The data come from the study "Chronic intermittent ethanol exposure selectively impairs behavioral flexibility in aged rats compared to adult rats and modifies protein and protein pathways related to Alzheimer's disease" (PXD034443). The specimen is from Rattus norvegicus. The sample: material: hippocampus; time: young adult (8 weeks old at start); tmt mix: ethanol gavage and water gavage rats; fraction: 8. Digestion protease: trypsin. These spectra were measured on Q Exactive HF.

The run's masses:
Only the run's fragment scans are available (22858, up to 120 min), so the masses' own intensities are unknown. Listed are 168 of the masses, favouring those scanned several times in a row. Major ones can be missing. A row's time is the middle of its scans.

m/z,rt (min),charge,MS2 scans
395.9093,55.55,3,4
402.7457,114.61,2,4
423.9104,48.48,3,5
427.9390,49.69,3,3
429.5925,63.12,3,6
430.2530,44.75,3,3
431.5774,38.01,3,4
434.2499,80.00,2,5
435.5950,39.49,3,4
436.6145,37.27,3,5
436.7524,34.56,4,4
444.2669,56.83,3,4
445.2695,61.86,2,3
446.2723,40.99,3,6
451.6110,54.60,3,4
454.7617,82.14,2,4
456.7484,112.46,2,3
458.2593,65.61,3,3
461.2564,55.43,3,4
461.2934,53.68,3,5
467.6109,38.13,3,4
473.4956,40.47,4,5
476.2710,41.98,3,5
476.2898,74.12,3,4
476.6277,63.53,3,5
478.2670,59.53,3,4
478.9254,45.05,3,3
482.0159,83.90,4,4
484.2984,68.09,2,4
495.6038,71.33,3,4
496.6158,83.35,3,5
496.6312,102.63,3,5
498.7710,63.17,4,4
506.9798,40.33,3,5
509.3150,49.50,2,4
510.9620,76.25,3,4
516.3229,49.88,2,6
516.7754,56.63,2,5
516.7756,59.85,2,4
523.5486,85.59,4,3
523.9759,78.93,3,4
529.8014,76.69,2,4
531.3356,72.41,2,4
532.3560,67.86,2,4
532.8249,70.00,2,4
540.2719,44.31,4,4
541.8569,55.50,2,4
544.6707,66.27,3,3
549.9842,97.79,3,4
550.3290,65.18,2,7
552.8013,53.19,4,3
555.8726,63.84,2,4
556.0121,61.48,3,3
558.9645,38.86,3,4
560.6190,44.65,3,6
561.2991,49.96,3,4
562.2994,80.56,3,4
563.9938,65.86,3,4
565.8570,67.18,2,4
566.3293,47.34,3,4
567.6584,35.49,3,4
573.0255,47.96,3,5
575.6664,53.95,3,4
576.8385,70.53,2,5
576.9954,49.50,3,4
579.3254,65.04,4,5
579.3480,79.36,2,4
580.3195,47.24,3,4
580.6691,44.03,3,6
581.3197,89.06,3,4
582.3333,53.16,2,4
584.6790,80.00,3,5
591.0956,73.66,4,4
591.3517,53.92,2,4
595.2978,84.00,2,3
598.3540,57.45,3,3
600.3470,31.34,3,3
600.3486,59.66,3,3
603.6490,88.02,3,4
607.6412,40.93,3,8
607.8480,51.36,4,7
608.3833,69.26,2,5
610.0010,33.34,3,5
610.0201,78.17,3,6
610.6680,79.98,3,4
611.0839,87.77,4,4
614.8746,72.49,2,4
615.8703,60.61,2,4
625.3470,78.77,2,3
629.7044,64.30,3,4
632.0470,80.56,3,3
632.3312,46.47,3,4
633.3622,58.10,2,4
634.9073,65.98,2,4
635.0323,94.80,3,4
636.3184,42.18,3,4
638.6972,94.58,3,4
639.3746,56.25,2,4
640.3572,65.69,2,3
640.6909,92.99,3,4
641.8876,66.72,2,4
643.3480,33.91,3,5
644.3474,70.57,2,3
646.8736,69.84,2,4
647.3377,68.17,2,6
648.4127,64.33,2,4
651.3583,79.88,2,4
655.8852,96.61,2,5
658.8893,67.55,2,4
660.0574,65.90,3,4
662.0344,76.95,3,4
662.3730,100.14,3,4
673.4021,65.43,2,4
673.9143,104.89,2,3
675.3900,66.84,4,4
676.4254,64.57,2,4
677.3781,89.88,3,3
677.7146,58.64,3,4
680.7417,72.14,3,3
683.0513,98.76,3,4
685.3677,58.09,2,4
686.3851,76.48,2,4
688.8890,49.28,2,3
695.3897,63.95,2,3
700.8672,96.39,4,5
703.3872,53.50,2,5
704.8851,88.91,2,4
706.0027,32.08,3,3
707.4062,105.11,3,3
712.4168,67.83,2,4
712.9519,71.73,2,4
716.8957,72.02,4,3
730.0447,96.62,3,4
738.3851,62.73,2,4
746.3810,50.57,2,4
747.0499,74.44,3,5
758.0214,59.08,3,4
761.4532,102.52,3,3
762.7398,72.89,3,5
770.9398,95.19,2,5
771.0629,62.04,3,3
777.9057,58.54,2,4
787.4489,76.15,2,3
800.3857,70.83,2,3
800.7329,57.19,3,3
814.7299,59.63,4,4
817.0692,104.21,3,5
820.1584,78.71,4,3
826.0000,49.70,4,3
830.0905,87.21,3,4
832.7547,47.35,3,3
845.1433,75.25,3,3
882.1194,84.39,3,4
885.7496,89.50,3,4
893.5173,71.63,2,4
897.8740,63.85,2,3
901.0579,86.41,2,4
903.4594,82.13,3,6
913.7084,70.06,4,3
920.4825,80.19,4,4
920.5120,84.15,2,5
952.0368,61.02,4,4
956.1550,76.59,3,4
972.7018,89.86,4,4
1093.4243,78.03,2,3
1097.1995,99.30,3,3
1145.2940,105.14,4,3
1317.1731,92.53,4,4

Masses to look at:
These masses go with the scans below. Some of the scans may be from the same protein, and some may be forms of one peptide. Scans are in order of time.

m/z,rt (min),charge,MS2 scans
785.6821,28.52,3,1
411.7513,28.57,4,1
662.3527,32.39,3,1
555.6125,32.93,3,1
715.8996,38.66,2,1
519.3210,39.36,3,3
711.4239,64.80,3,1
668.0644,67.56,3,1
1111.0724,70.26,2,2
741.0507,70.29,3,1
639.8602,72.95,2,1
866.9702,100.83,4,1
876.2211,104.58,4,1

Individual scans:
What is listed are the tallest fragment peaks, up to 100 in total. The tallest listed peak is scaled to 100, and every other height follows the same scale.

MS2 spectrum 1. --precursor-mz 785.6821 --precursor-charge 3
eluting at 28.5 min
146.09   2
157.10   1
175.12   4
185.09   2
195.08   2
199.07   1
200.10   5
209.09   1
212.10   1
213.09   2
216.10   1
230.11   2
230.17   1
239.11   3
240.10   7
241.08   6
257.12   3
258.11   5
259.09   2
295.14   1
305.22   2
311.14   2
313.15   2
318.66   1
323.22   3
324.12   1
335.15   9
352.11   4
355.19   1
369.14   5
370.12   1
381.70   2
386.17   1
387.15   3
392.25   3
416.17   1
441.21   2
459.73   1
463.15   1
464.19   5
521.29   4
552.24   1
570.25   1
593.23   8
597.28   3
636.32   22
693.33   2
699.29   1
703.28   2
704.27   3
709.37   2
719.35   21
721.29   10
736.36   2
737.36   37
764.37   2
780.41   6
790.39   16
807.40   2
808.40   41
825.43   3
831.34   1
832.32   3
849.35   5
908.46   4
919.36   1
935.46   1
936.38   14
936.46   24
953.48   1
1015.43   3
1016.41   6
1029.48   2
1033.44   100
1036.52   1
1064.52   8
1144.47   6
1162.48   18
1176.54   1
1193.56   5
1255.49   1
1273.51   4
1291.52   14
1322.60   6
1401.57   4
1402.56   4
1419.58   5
Annotation: 175.12 y1 +R, 335.15 y2 +C[+57.0215], 464.19 y3 +E, 593.23 y4 +E, 721.29 y5 +Q, 849.35 y6 +Q, 936.38 y7 +S, 1033.44 y8 +P, 1162.48 y9 +E, 1291.52 y10 +E, 1419.58 y11 +Q, 392.25 b1 +[+304.2071]-S, 521.29 b2 +E, 636.32 b3 +D, 737.36 b4 +T, 808.40 b5 +A, 936.46 b6 +Q, 1064.52 b7 +Q, 1193.56 b8 +E, 1322.60 b9 +E, 703.28 y5-H2O, 704.27 y5-NH3, 831.34 y6-H2O, 832.32 y6-NH3, 416.17 y6-H2O^2, 919.36 y7-NH3, 1015.43 y8-H2O, 1016.41 y8-NH3, 1144.47 y9-H2O, 1273.51 y10-H2O, 1401.57 y11-H2O, 1402.56 y11-NH3, 719.35 b4-H2O, 790.39 b5-H2O, 1176.54 b8-NH3, 709.37 a4, 780.41 a5, 908.46 a6, 1036.52 a7, 157.10 internal PS-CO, 185.09 internal PS, 200.10 internal AQ, 216.10 internal SQ, 230.11 internal QE-CO, 240.10 internal QE-H2O, 241.08 internal EE-H2O, 257.12 internal QQ, 258.11 internal QE, 259.09 internal EE, 295.14 internal PSQ-H2O, 313.15 internal PSQ, 369.14 internal QEE-H2O, 386.17 internal QQE, 387.15 internal QEE, 441.21 internal PSQQ, 570.25 internal PSQQE, 699.29 internal PSQQEE, 305.22 whole tag
Likeliest peptide: [+304.2071]-SEDTAQQEEPSQQEEC[+57.0215]R - high

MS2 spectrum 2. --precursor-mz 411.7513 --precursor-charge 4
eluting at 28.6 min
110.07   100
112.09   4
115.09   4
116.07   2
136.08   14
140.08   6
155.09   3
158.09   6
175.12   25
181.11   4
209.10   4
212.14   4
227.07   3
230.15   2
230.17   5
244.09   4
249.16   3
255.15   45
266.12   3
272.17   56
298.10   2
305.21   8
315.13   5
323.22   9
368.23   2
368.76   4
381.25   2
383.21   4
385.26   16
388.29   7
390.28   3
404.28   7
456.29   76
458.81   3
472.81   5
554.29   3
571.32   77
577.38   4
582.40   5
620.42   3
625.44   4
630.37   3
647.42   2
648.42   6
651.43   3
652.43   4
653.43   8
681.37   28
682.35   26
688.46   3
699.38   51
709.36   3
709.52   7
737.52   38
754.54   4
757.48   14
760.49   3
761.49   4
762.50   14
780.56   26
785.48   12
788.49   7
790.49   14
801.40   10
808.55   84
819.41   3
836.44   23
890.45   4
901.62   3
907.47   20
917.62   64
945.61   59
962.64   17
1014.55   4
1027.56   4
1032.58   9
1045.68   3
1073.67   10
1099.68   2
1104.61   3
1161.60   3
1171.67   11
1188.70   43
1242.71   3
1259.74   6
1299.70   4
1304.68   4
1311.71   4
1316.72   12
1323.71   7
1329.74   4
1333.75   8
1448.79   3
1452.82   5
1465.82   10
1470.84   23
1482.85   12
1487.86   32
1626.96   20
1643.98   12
Annotation: 175.12 y1 +R, 272.17 y2 +P, 385.26 y3 +L, 456.29 y4 +A, 571.32 y5 +D, 699.38 y6 +Q, 836.44 y7 +H, 907.47 y8 +A, 737.52 b1 +[+304.2071]-K[+304.2071], 808.55 b2 +A, 945.61 b3 +H, 1073.67 b4 +Q, 1188.70 b5 +D, 1259.74 b6 +A, 630.37 b6^2, 158.09 y1-NH3, 255.15 y2-NH3, 368.23 y3-NH3, 554.29 y5-NH3, 681.37 y6-H2O, 682.35 y6-NH3, 819.41 y7-NH3, 890.45 y8-NH3, 1171.67 b5-NH3, 1242.71 b6-NH3, 709.52 a1, 780.56 a2, 917.62 a3, 1045.68 a4, 1643.98 prec, 181.11 internal AH-CO, 209.10 internal AH, 244.09 internal QD, 266.12 internal HQ, 315.13 internal QDA, 110.07 imm H, 112.09 imm R-NH3, 305.21 whole tag
Likeliest peptide: [+304.2071]-K[+304.2071]AHQDALPR - high

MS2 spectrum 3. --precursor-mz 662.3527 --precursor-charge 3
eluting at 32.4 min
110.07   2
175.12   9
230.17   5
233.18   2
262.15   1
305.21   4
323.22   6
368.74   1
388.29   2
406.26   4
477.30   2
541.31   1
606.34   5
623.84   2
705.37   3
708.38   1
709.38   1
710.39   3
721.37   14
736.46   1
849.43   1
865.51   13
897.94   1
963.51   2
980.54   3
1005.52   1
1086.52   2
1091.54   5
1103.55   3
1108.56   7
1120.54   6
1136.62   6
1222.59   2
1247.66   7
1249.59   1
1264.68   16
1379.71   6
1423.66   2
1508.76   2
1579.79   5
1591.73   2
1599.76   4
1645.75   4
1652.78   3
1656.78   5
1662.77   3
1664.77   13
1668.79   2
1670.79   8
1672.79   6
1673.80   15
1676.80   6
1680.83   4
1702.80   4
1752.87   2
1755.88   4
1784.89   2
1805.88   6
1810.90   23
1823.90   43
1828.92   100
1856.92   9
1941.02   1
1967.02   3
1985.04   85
Annotation: 175.12 y1 +R, 736.46 y3 +K[+304.2071]E, 368.74 y3^2, 865.51 y4 +E, 980.54 y5 +D, 1136.62 y7 +GV, 1264.68 y8 +Q, 1379.71 y9 +D, 1508.76 y10 +E, 1579.79 y11 +A, 406.26 b1 +[+304.2071]-T, 477.30 b2 +A, 606.34 b3 +E, 721.37 b4 +D, 849.43 b5 +Q, 1005.52 b7 +GV, 1120.54 b8 +D, 1249.59 b9 +E, 963.51 y5-NH3, 1247.66 y8-NH3, 623.84 y8-H2O^2, 1985.04 prec, 305.21 whole tag
Likeliest peptide: [+304.2071]-TAEDQGVDEK[+304.2071]ER - high

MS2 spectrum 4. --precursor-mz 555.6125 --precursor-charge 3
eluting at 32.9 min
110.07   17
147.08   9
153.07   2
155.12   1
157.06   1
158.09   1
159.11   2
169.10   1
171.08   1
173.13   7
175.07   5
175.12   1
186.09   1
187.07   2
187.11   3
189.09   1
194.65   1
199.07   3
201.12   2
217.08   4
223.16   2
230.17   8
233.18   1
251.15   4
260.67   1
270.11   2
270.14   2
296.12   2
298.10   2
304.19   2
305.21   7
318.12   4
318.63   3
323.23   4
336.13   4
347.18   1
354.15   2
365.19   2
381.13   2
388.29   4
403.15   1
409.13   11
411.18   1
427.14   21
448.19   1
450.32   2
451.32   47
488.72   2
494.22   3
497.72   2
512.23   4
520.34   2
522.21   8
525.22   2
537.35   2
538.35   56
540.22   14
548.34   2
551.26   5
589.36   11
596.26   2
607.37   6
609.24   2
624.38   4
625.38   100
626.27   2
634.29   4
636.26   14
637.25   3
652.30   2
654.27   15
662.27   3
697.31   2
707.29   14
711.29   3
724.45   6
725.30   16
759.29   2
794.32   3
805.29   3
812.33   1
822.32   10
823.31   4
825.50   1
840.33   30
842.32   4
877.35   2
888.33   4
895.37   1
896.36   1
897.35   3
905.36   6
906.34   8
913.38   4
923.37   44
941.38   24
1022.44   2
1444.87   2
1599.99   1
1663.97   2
Annotation: 451.32 y1 +K[+304.2071], 538.35 y2 +S, 625.38 y3 +S, 724.45 y4 +V, 825.50 y5 +T, 427.14 b3 +EC[+57.0215]H, 540.22 b4 +L, 654.27 b5 +N, 725.30 b6 +A, 840.33 b7 +D, 941.38 b8 +T, 520.34 y2-H2O, 260.67 y2-H2O^2, 607.37 y3-H2O, 304.19 y3-H2O^2, 409.13 b3-H2O, 522.21 b4-H2O, 636.26 b5-H2O, 637.25 b5-NH3, 318.63 b5-H2O^2, 707.29 b6-H2O, 354.15 b6-H2O^2, 822.32 b7-H2O, 823.31 b7-NH3, 923.37 b8-H2O, 1022.44 b9-H2O, 512.23 a4, 626.27 a5, 697.31 a6, 812.33 a7, 913.38 a8, 147.08 internal SS-CO, 157.06 internal SS-H2O, 158.09 internal NA-CO, 159.11 internal VS-CO, 169.10 internal VS-H2O, 173.13 internal TV-CO, 175.07 internal SS, 186.09 internal NA, 187.07 internal AD, 187.11 internal VS, 189.09 internal DT-CO, 199.07 internal DT-H2O, 201.12 internal TV, 217.08 internal DT, 223.16 internal HL-CO, 251.15 internal HL, 298.10 internal C[+57.0215]H, 365.19 internal HLN, 411.18 internal C[+57.0215]HL, 525.22 internal C[+57.0215]HLN, 110.07 imm H, 305.21 whole tag
Likeliest peptide: EC[+57.0215]HLNADTVSSK[+304.2071] - high

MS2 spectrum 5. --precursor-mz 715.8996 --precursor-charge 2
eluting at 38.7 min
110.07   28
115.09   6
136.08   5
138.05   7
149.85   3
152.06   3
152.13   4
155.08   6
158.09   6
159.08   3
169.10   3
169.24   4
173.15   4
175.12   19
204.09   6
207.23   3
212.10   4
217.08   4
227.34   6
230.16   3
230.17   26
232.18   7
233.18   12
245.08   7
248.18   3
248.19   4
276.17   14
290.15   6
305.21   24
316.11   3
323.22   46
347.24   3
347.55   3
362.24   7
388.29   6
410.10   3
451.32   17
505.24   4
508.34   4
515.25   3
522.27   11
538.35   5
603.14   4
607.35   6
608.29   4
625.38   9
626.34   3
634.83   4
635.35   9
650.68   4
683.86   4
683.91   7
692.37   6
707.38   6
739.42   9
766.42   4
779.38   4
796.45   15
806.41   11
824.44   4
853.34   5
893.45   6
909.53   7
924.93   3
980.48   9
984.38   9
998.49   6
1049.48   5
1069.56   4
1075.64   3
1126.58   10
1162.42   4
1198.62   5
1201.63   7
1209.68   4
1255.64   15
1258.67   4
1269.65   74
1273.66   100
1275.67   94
Annotation: 451.32 y1 +K[+304.2071], 538.35 y2 +S, 625.38 y3 +S, 739.42 y4 +N, 796.45 y5 +G, 909.53 y6 +L, 1069.56 y7 +C[+57.0215], 362.24 b1 +[+304.2071]-G, 522.27 b2 +C[+57.0215], 635.35 b3 +L, 692.37 b4 +G, 806.41 b5 +N, 893.45 b6 +S, 980.48 b7 +S, 607.35 a3, 707.38 prec-NH3^2, 305.21 whole tag
Likeliest peptide: [+304.2071]-GC[+57.0215]LGNSSK[+304.2071] - high

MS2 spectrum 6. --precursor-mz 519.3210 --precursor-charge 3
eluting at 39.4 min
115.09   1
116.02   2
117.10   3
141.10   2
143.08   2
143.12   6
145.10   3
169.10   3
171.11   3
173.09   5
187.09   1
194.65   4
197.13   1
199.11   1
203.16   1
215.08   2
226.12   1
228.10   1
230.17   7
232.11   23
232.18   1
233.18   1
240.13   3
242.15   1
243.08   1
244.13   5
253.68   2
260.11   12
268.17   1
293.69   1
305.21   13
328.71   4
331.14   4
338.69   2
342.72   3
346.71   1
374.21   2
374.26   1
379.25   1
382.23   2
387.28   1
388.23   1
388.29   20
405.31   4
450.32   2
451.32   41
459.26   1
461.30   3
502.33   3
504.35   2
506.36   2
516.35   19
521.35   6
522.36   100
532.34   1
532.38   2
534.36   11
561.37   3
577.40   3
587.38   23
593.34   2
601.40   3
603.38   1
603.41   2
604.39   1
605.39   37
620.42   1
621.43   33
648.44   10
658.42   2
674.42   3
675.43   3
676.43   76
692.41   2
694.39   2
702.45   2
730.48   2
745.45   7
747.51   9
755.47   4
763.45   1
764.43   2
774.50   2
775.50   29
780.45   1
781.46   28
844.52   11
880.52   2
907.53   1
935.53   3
Annotation: 451.32 y1 +K[+304.2071], 522.36 y2 +A, 621.43 y3 +V, 781.46 y4 +C[+57.0215], 880.52 y5 +V, 534.36 b2 +K[+304.2071]T, 605.39 b3 +A, 676.43 b4 +A, 775.50 b5 +V, 935.53 b6 +C[+57.0215], 504.35 y2-H2O, 603.41 y3-H2O, 763.45 y4-H2O, 764.43 y4-NH3, 516.35 b2-H2O, 587.38 b3-H2O, 658.42 b4-H2O, 379.25 b5-H2O^2, 459.26 b6-H2O^2, 405.31 a1, 506.36 a2, 577.40 a3, 648.44 a4, 747.51 a5, 907.53 a6, 115.09 internal AA-CO, 143.08 internal AA, 143.12 internal AV-CO, 145.10 internal TA-CO, 171.11 internal AV, 173.09 internal TA, 226.12 internal TAA-H2O, 232.11 internal VC[+57.0215]-CO, 242.15 internal AAV, 244.13 internal TAA, 260.11 internal VC[+57.0215], 331.14 internal AVC[+57.0215], 305.21 whole tag
Likeliest peptide: K[+304.2071]TAAVC[+57.0215]VAK[+304.2071] - fairly high

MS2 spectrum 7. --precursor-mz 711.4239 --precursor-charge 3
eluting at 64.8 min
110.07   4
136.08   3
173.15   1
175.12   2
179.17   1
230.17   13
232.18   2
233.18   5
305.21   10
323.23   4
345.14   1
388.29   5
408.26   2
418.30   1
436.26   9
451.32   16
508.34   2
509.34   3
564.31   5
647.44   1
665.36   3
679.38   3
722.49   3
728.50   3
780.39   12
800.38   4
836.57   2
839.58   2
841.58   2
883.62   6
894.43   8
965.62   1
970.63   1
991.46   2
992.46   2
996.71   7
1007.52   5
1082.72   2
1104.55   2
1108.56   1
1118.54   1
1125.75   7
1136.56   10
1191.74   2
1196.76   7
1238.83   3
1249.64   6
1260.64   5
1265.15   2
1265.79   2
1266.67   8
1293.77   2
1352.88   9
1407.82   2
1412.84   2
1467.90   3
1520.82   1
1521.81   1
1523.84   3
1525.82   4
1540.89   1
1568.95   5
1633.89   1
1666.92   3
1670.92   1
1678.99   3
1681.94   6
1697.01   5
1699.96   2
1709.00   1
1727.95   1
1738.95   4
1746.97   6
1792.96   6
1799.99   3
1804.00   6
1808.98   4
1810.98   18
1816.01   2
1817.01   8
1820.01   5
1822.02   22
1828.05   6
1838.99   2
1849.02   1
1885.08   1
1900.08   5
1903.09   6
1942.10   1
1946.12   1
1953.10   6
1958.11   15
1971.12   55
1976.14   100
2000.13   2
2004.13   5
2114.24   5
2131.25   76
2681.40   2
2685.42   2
Annotation: 451.32 y1 +K[+304.2071], 883.62 y2 +K[+304.2071], 996.71 y3 +L, 1125.75 y4 +E, 1238.83 y5 +L, 1352.88 y6 +N, 1467.90 y7 +D, 1568.95 y8 +T, 1697.01 y9 +Q, 436.26 b1 +[+304.2071]-M, 564.31 b2 +Q, 665.36 b3 +T, 780.39 b4 +D, 894.43 b5 +N, 1007.52 b6 +L, 1136.56 b7 +E, 1249.64 b8 +L, 1681.94 b9 +K[+304.2071], 1678.99 y9-H2O, 1118.54 b7-H2O, 408.26 a1, 1108.56 a7, 345.14 internal QTD, 305.21 whole tag
Likeliest peptide: [+304.2071]-MQTDNLELK[+304.2071]K[+304.2071] - high

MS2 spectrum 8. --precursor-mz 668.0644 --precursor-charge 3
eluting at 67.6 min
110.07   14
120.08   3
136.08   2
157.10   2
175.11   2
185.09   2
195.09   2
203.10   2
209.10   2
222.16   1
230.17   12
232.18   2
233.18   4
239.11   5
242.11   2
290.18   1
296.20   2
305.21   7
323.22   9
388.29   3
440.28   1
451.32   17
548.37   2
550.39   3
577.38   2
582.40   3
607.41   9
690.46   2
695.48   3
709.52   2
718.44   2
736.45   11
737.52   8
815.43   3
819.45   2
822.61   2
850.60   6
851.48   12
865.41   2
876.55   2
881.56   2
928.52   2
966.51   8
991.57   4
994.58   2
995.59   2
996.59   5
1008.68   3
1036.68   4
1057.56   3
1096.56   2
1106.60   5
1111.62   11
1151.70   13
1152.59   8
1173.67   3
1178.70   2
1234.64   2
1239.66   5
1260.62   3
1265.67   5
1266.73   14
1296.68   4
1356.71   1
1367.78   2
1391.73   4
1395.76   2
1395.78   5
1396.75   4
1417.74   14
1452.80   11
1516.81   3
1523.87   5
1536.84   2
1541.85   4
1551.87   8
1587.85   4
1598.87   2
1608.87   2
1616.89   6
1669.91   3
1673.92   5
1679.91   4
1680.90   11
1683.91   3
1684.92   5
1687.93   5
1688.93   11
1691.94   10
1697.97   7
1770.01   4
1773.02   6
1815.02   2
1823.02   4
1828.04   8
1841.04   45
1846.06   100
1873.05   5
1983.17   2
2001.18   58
Annotation: 451.32 y1 +K[+304.2071], 550.39 y2 +V, 607.41 y3 +G, 736.45 y4 +E, 851.48 y5 +D, 966.51 y6 +D, 1152.59 y7 +W, 1265.67 y8 +L, 737.52 b1 +[+304.2071]-K[+304.2071], 850.60 b2 +L, 1036.68 b3 +W, 1151.70 b4 +D, 1266.73 b5 +D, 1395.78 b6 +E, 1452.80 b7 +G, 1551.87 b8 +V, 718.44 y4-H2O, 709.52 a1, 822.61 a2, 1008.68 a3, 1367.78 a6, 1523.87 a8, 305.21 whole tag
Likeliest peptide: [+304.2071]-K[+304.2071]LWDDEGVK[+304.2071] - high

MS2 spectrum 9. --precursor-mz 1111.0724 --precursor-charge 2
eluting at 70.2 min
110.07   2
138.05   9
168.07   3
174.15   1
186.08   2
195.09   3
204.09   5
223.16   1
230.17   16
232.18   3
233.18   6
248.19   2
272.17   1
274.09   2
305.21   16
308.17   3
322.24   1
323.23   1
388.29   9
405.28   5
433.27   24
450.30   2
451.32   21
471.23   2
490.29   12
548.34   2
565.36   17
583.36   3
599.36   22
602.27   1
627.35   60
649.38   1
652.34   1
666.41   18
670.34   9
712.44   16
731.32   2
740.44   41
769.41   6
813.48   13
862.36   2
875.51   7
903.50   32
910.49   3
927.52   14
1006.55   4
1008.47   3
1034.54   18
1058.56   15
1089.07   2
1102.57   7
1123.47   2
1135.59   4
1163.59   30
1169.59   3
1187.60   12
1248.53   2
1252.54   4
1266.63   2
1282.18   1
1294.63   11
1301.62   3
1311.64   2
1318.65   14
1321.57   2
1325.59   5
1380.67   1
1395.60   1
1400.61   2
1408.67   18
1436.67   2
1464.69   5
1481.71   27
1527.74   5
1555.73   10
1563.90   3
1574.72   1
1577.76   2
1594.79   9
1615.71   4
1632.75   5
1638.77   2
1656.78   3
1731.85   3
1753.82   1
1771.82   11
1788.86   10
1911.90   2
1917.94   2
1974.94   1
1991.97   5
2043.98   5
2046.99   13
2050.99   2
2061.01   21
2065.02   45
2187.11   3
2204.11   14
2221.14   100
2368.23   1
Annotation: 451.32 y1 +K[+304.2071], 565.36 y2 +N, 666.41 y3 +T, 813.48 y4 +F, 927.52 y5 +N, 1058.56 y6 +M, 1187.60 y7 +E, 1318.65 y8 +M, 1481.71 y9 +Y, 1594.79 y10 +I, 1731.85 y11 +H, 1788.86 y12 +G, 433.27 b1 +[+304.2071]-Q, 490.29 b2 +G, 627.35 b3 +H, 740.44 b4 +I, 903.50 b5 +Y, 1034.54 b6 +M, 1163.59 b7 +E, 1294.63 b8 +M, 1408.67 b9 +N, 1555.73 b10 +F, 1656.78 b11 +T, 548.34 y2-NH3, 649.38 y3-NH3, 910.49 y5-NH3, 1169.59 y7-H2O, 1301.62 y8-NH3, 1464.69 y9-NH3, 1577.76 y10-NH3, 1638.77 b11-H2O, 405.28 a1, 599.36 a3, 712.44 a4, 875.51 a5, 1006.55 a6, 1135.59 a7, 1266.63 a8, 1380.67 a9, 1527.74 a10, 1102.57 prec-NH3^2, 2221.14 prec, 195.09 internal GH, 308.17 internal GHI, 471.23 internal GHIY, 110.07 imm H, 305.21 whole tag
Likeliest peptide: [+304.2071]-QGHIYMEMNFTNK[+304.2071] - high

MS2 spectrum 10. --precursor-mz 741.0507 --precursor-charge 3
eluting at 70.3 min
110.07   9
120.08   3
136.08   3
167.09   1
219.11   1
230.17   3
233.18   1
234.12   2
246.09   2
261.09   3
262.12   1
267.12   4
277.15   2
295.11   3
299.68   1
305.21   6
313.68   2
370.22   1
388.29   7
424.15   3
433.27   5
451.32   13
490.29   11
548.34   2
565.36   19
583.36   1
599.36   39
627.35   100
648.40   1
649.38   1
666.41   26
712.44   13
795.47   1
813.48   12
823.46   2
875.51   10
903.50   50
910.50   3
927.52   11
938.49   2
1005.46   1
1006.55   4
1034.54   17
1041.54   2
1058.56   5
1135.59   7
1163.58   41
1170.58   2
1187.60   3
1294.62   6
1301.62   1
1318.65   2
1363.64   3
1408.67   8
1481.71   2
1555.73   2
The same neutral mass as scan 9, at another charge and at about the same time. The peaks in common include that scan's y2, y3, y4, y5, y6, y7, y8 and y9.
Annotation: 451.32 y1 +K[+304.2071], 565.36 y2 +N, 666.41 y3 +T, 813.48 y4 +F, 927.52 y5 +N, 1058.56 y6 +M, 1187.60 y7 +E, 1318.65 y8 +M, 1481.71 y9 +Y, 433.27 b1 +[+304.2071]-Q, 490.29 b2 +G, 627.35 b3 +H, 903.50 b5 +IY, 1034.54 b6 +M, 1163.58 b7 +E, 1294.62 b8 +M, 1408.67 b9 +N, 1555.73 b10 +F, 548.34 y2-NH3, 648.40 y3-H2O, 649.38 y3-NH3, 795.47 y4-H2O, 910.50 y5-NH3, 1041.54 y6-NH3, 1170.58 y7-NH3, 1301.62 y8-NH3, 599.36 a3, 875.51 a5, 1006.55 a6, 1135.59 a7, 234.12 internal NF-CO, 246.09 internal MN, 261.09 internal ME, 262.12 internal NF, 267.12 internal YM-CO, 277.15 internal IY, 295.11 internal YM, 424.15 internal YME, 110.07 imm H, 120.08 imm F, 136.08 imm Y, 305.21 whole tag
Likeliest peptide: [+304.2071]-QGHIYMEMNFTNK[+304.2071] - high

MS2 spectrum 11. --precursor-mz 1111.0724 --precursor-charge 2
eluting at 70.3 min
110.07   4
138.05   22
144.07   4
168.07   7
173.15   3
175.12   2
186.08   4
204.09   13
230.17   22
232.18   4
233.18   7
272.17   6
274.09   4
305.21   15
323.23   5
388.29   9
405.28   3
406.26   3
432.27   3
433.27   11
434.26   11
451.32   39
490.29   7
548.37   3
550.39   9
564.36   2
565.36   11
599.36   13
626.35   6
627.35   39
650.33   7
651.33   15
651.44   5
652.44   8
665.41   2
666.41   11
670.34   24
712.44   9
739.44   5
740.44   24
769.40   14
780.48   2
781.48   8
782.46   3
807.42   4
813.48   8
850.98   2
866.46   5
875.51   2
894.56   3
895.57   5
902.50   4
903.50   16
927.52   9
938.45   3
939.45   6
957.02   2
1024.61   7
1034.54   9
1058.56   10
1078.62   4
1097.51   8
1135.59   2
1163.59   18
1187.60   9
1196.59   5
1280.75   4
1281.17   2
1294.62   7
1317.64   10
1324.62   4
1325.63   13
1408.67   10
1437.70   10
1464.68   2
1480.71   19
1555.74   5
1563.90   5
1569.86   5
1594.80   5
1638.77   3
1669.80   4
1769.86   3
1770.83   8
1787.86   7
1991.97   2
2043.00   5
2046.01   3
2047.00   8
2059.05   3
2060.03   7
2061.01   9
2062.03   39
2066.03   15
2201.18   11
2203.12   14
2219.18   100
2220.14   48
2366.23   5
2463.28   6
Same precursor as scan 9 and at about the same time. Recurring here: scan 9's y1, y2, y3, y4, y5, y6, y7 and y10.
Annotation: 451.32 y1 +K[+304.2071], 565.36 y2 +N, 666.41 y3 +T, 813.48 y4 +F, 927.52 y5 +N, 1058.56 y6 +M, 1187.60 y7 +E, 1594.80 y10 +IYM, 433.27 b1 +[+304.2071]-Q, 490.29 b2 +G, 627.35 b3 +H, 740.44 b4 +I, 903.50 b5 +Y, 1034.54 b6 +M, 1163.59 b7 +E, 1294.62 b8 +M, 1408.67 b9 +N, 1555.74 b10 +F, 1770.83 b12 +TN, 1464.68 y9-NH3, 1638.77 b11-H2O, 405.28 a1, 599.36 a3, 712.44 a4, 875.51 a5, 1135.59 a7, 110.07 imm H, 305.21 whole tag
Likeliest peptide: [+304.2071]-QGHIYMEMNFTNK[+304.2071] - high

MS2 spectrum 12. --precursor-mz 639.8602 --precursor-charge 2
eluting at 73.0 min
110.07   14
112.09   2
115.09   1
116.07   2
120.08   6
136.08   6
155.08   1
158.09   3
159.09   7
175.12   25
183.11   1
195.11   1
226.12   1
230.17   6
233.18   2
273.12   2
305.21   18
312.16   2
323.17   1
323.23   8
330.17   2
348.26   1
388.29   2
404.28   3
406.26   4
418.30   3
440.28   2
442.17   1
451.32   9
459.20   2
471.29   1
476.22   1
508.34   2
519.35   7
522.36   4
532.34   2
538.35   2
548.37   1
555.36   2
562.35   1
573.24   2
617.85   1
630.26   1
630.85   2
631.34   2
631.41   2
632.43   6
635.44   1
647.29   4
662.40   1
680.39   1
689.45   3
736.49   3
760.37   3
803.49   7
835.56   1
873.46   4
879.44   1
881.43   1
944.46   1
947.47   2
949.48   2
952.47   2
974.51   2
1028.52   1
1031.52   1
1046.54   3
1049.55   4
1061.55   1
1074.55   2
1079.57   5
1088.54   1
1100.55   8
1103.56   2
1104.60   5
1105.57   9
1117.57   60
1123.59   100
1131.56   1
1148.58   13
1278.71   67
Annotation: 175.12 y1 +R, 476.22 y3 +WD, 647.29 y5 +GN, 760.37 y6 +I, 873.46 y7 +L, 406.26 b1 +[+304.2071]-T, 519.35 b2 +L, 632.43 b3 +I, 689.45 b4 +G, 803.49 b5 +N, 1104.60 b7 +WD, 158.09 y1-NH3, 273.12 y2-NH3, 459.20 y3-NH3, 573.24 y4-NH3, 630.26 y5-NH3, 630.85 prec-H2O^2, 631.34 prec-NH3^2, 1278.71 prec, 112.09 imm R-NH3, 159.09 imm W, 305.21 whole tag
Likeliest peptide: [+304.2071]-TLIGNWDR - high

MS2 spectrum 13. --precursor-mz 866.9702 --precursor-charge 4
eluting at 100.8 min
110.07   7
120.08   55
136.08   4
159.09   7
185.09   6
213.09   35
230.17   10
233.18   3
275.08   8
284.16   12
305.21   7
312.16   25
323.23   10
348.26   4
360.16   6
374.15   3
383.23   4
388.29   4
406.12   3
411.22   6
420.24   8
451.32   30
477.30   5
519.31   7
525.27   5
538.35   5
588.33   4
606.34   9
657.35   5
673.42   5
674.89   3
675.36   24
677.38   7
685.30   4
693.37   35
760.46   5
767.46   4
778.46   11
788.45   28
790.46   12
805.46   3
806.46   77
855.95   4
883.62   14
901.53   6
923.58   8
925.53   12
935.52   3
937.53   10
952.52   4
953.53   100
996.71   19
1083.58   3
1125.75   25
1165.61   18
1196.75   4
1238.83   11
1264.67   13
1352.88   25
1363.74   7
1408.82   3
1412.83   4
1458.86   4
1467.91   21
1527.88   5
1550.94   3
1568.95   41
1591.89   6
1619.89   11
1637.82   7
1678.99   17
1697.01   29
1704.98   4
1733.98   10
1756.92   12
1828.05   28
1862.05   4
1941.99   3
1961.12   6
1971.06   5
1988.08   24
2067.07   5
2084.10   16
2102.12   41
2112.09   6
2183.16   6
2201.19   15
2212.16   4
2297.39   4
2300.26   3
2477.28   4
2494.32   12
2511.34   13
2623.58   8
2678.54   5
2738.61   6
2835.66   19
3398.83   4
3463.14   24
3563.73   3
Against scan 7, the neutral mass is about 1332.60 Da heavier. Recurring here: that scan's y2, y3, y4, y5, y6, y7, y8 and y9.
Annotation: 451.32 y1 +K[+304.2071], 883.62 y2 +K[+304.2071], 996.71 y3 +L, 1125.75 y4 +E, 1238.83 y5 +L, 1352.88 y6 +N, 1467.91 y7 +D, 1568.95 y8 +T, 1697.01 y9 +Q, 1828.05 y10 +M, 1988.08 y11 +C[+57.0215], 2102.12 y12 +N, 2201.19 y13 +V, 2300.26 y14 +V, 420.24 b1 +[+304.2071]-D, 519.31 b2 +V, 606.34 b3 +S, 693.37 b4 +S, 806.46 b5 +L, 953.53 b6 +F, 1165.61 b8 +PD, 1264.67 b9 +V, 1363.74 b10 +V, 1637.82 b12 +NC[+57.0215], 1550.94 y8-H2O, 1678.99 y9-H2O, 1971.06 y11-NH3, 2084.10 y12-H2O, 2494.32 y16-H2O, 588.33 b3-H2O, 675.36 b4-H2O, 788.45 b5-H2O, 935.52 b6-H2O, 778.46 a5, 925.53 a6, 185.09 internal PD-CO, 213.09 internal PD, 275.08 internal NC[+57.0215], 312.16 internal PDV, 360.16 internal FPD, 374.15 internal VNC[+57.0215], 406.12 internal NC[+57.0215]M, 411.22 internal PDVV, 525.27 internal PDVVN, 685.30 internal PDVVNC[+57.0215], 120.08 imm F, 305.21 whole tag
Likeliest peptide: [+304.2071]-DVSSLFPDVVNC[+57.0215]MQTDNLELK[+304.2071]K[+304.2071] - high

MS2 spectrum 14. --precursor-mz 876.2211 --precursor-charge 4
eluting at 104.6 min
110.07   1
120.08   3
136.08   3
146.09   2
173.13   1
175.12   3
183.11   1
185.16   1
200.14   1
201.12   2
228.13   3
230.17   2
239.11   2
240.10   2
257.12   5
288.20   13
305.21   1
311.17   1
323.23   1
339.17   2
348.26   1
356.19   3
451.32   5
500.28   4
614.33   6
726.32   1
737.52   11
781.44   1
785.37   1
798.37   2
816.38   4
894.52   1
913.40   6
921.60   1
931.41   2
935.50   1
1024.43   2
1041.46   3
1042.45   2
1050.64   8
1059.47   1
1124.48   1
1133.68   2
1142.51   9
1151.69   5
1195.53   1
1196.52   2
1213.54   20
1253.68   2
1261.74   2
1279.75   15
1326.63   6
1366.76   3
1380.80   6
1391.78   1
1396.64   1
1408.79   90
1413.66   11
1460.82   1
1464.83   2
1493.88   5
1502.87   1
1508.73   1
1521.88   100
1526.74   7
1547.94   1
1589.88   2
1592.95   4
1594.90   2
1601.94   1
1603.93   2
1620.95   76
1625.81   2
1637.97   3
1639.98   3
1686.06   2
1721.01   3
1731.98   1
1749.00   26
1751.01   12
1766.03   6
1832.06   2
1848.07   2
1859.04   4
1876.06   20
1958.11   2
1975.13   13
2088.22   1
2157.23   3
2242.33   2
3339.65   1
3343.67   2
Annotation: no ion series assigned
Likeliest peptide: unassigned

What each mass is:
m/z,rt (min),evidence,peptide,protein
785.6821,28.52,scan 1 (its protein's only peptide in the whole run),[+304.2071]-SEDTAQQEEPSQQEEC[+57.0215]R,Zscan18 (rests on one peptide)
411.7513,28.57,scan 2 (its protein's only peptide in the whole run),[+304.2071]-K[+304.2071]AHQDALPR,Crat (rests on one peptide)
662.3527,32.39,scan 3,[+304.2071]-TAEDQGVDEK[+304.2071]ER,Gnal
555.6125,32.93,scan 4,EC[+57.0215]HLNADTVSSK[+304.2071],Ap2b1
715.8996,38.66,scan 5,[+304.2071]-GC[+57.0215]LGNSSK[+304.2071],Gnal
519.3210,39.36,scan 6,K[+304.2071]TAAVC[+57.0215]VAK[+304.2071],Ap2b1 (or a close relative)
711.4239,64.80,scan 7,[+304.2071]-MQTDNLELK[+304.2071]K[+304.2071],Ap2b1 (or a close relative)
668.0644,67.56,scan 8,[+304.2071]-K[+304.2071]LWDDEGVK[+304.2071],Gnal
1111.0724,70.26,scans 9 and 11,[+304.2071]-QGHIYMEMNFTNK[+304.2071],Ap2b1
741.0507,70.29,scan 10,[+304.2071]-QGHIYMEMNFTNK[+304.2071],Ap2b1
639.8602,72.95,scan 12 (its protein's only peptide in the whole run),[+304.2071]-TLIGNWDR,Pmpcb (rests on one peptide)
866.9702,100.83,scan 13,[+304.2071]-DVSSLFPDVVNC[+57.0215]MQTDNLELK[+304.2071]K[+304.2071],Ap2b1
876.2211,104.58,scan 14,unknown,-

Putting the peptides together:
- Scans 3, 5 and 8: 3 peptides of Guanine nucleotide-binding protein G(olf) subunit alpha (Gnal, P38406). These scans cover residues 2-21 and 139-147 of its 381 residues.
- Scans 4, 6, 7, 9, 10, 11 and 13: 5 peptides of AP-2 complex subunit beta (Ap2b1, P62944). These scans cover residues 46-67, 139-147, 733-745 and 856-867 of its 937 residues. 2 of the peptides could also come from a close relative.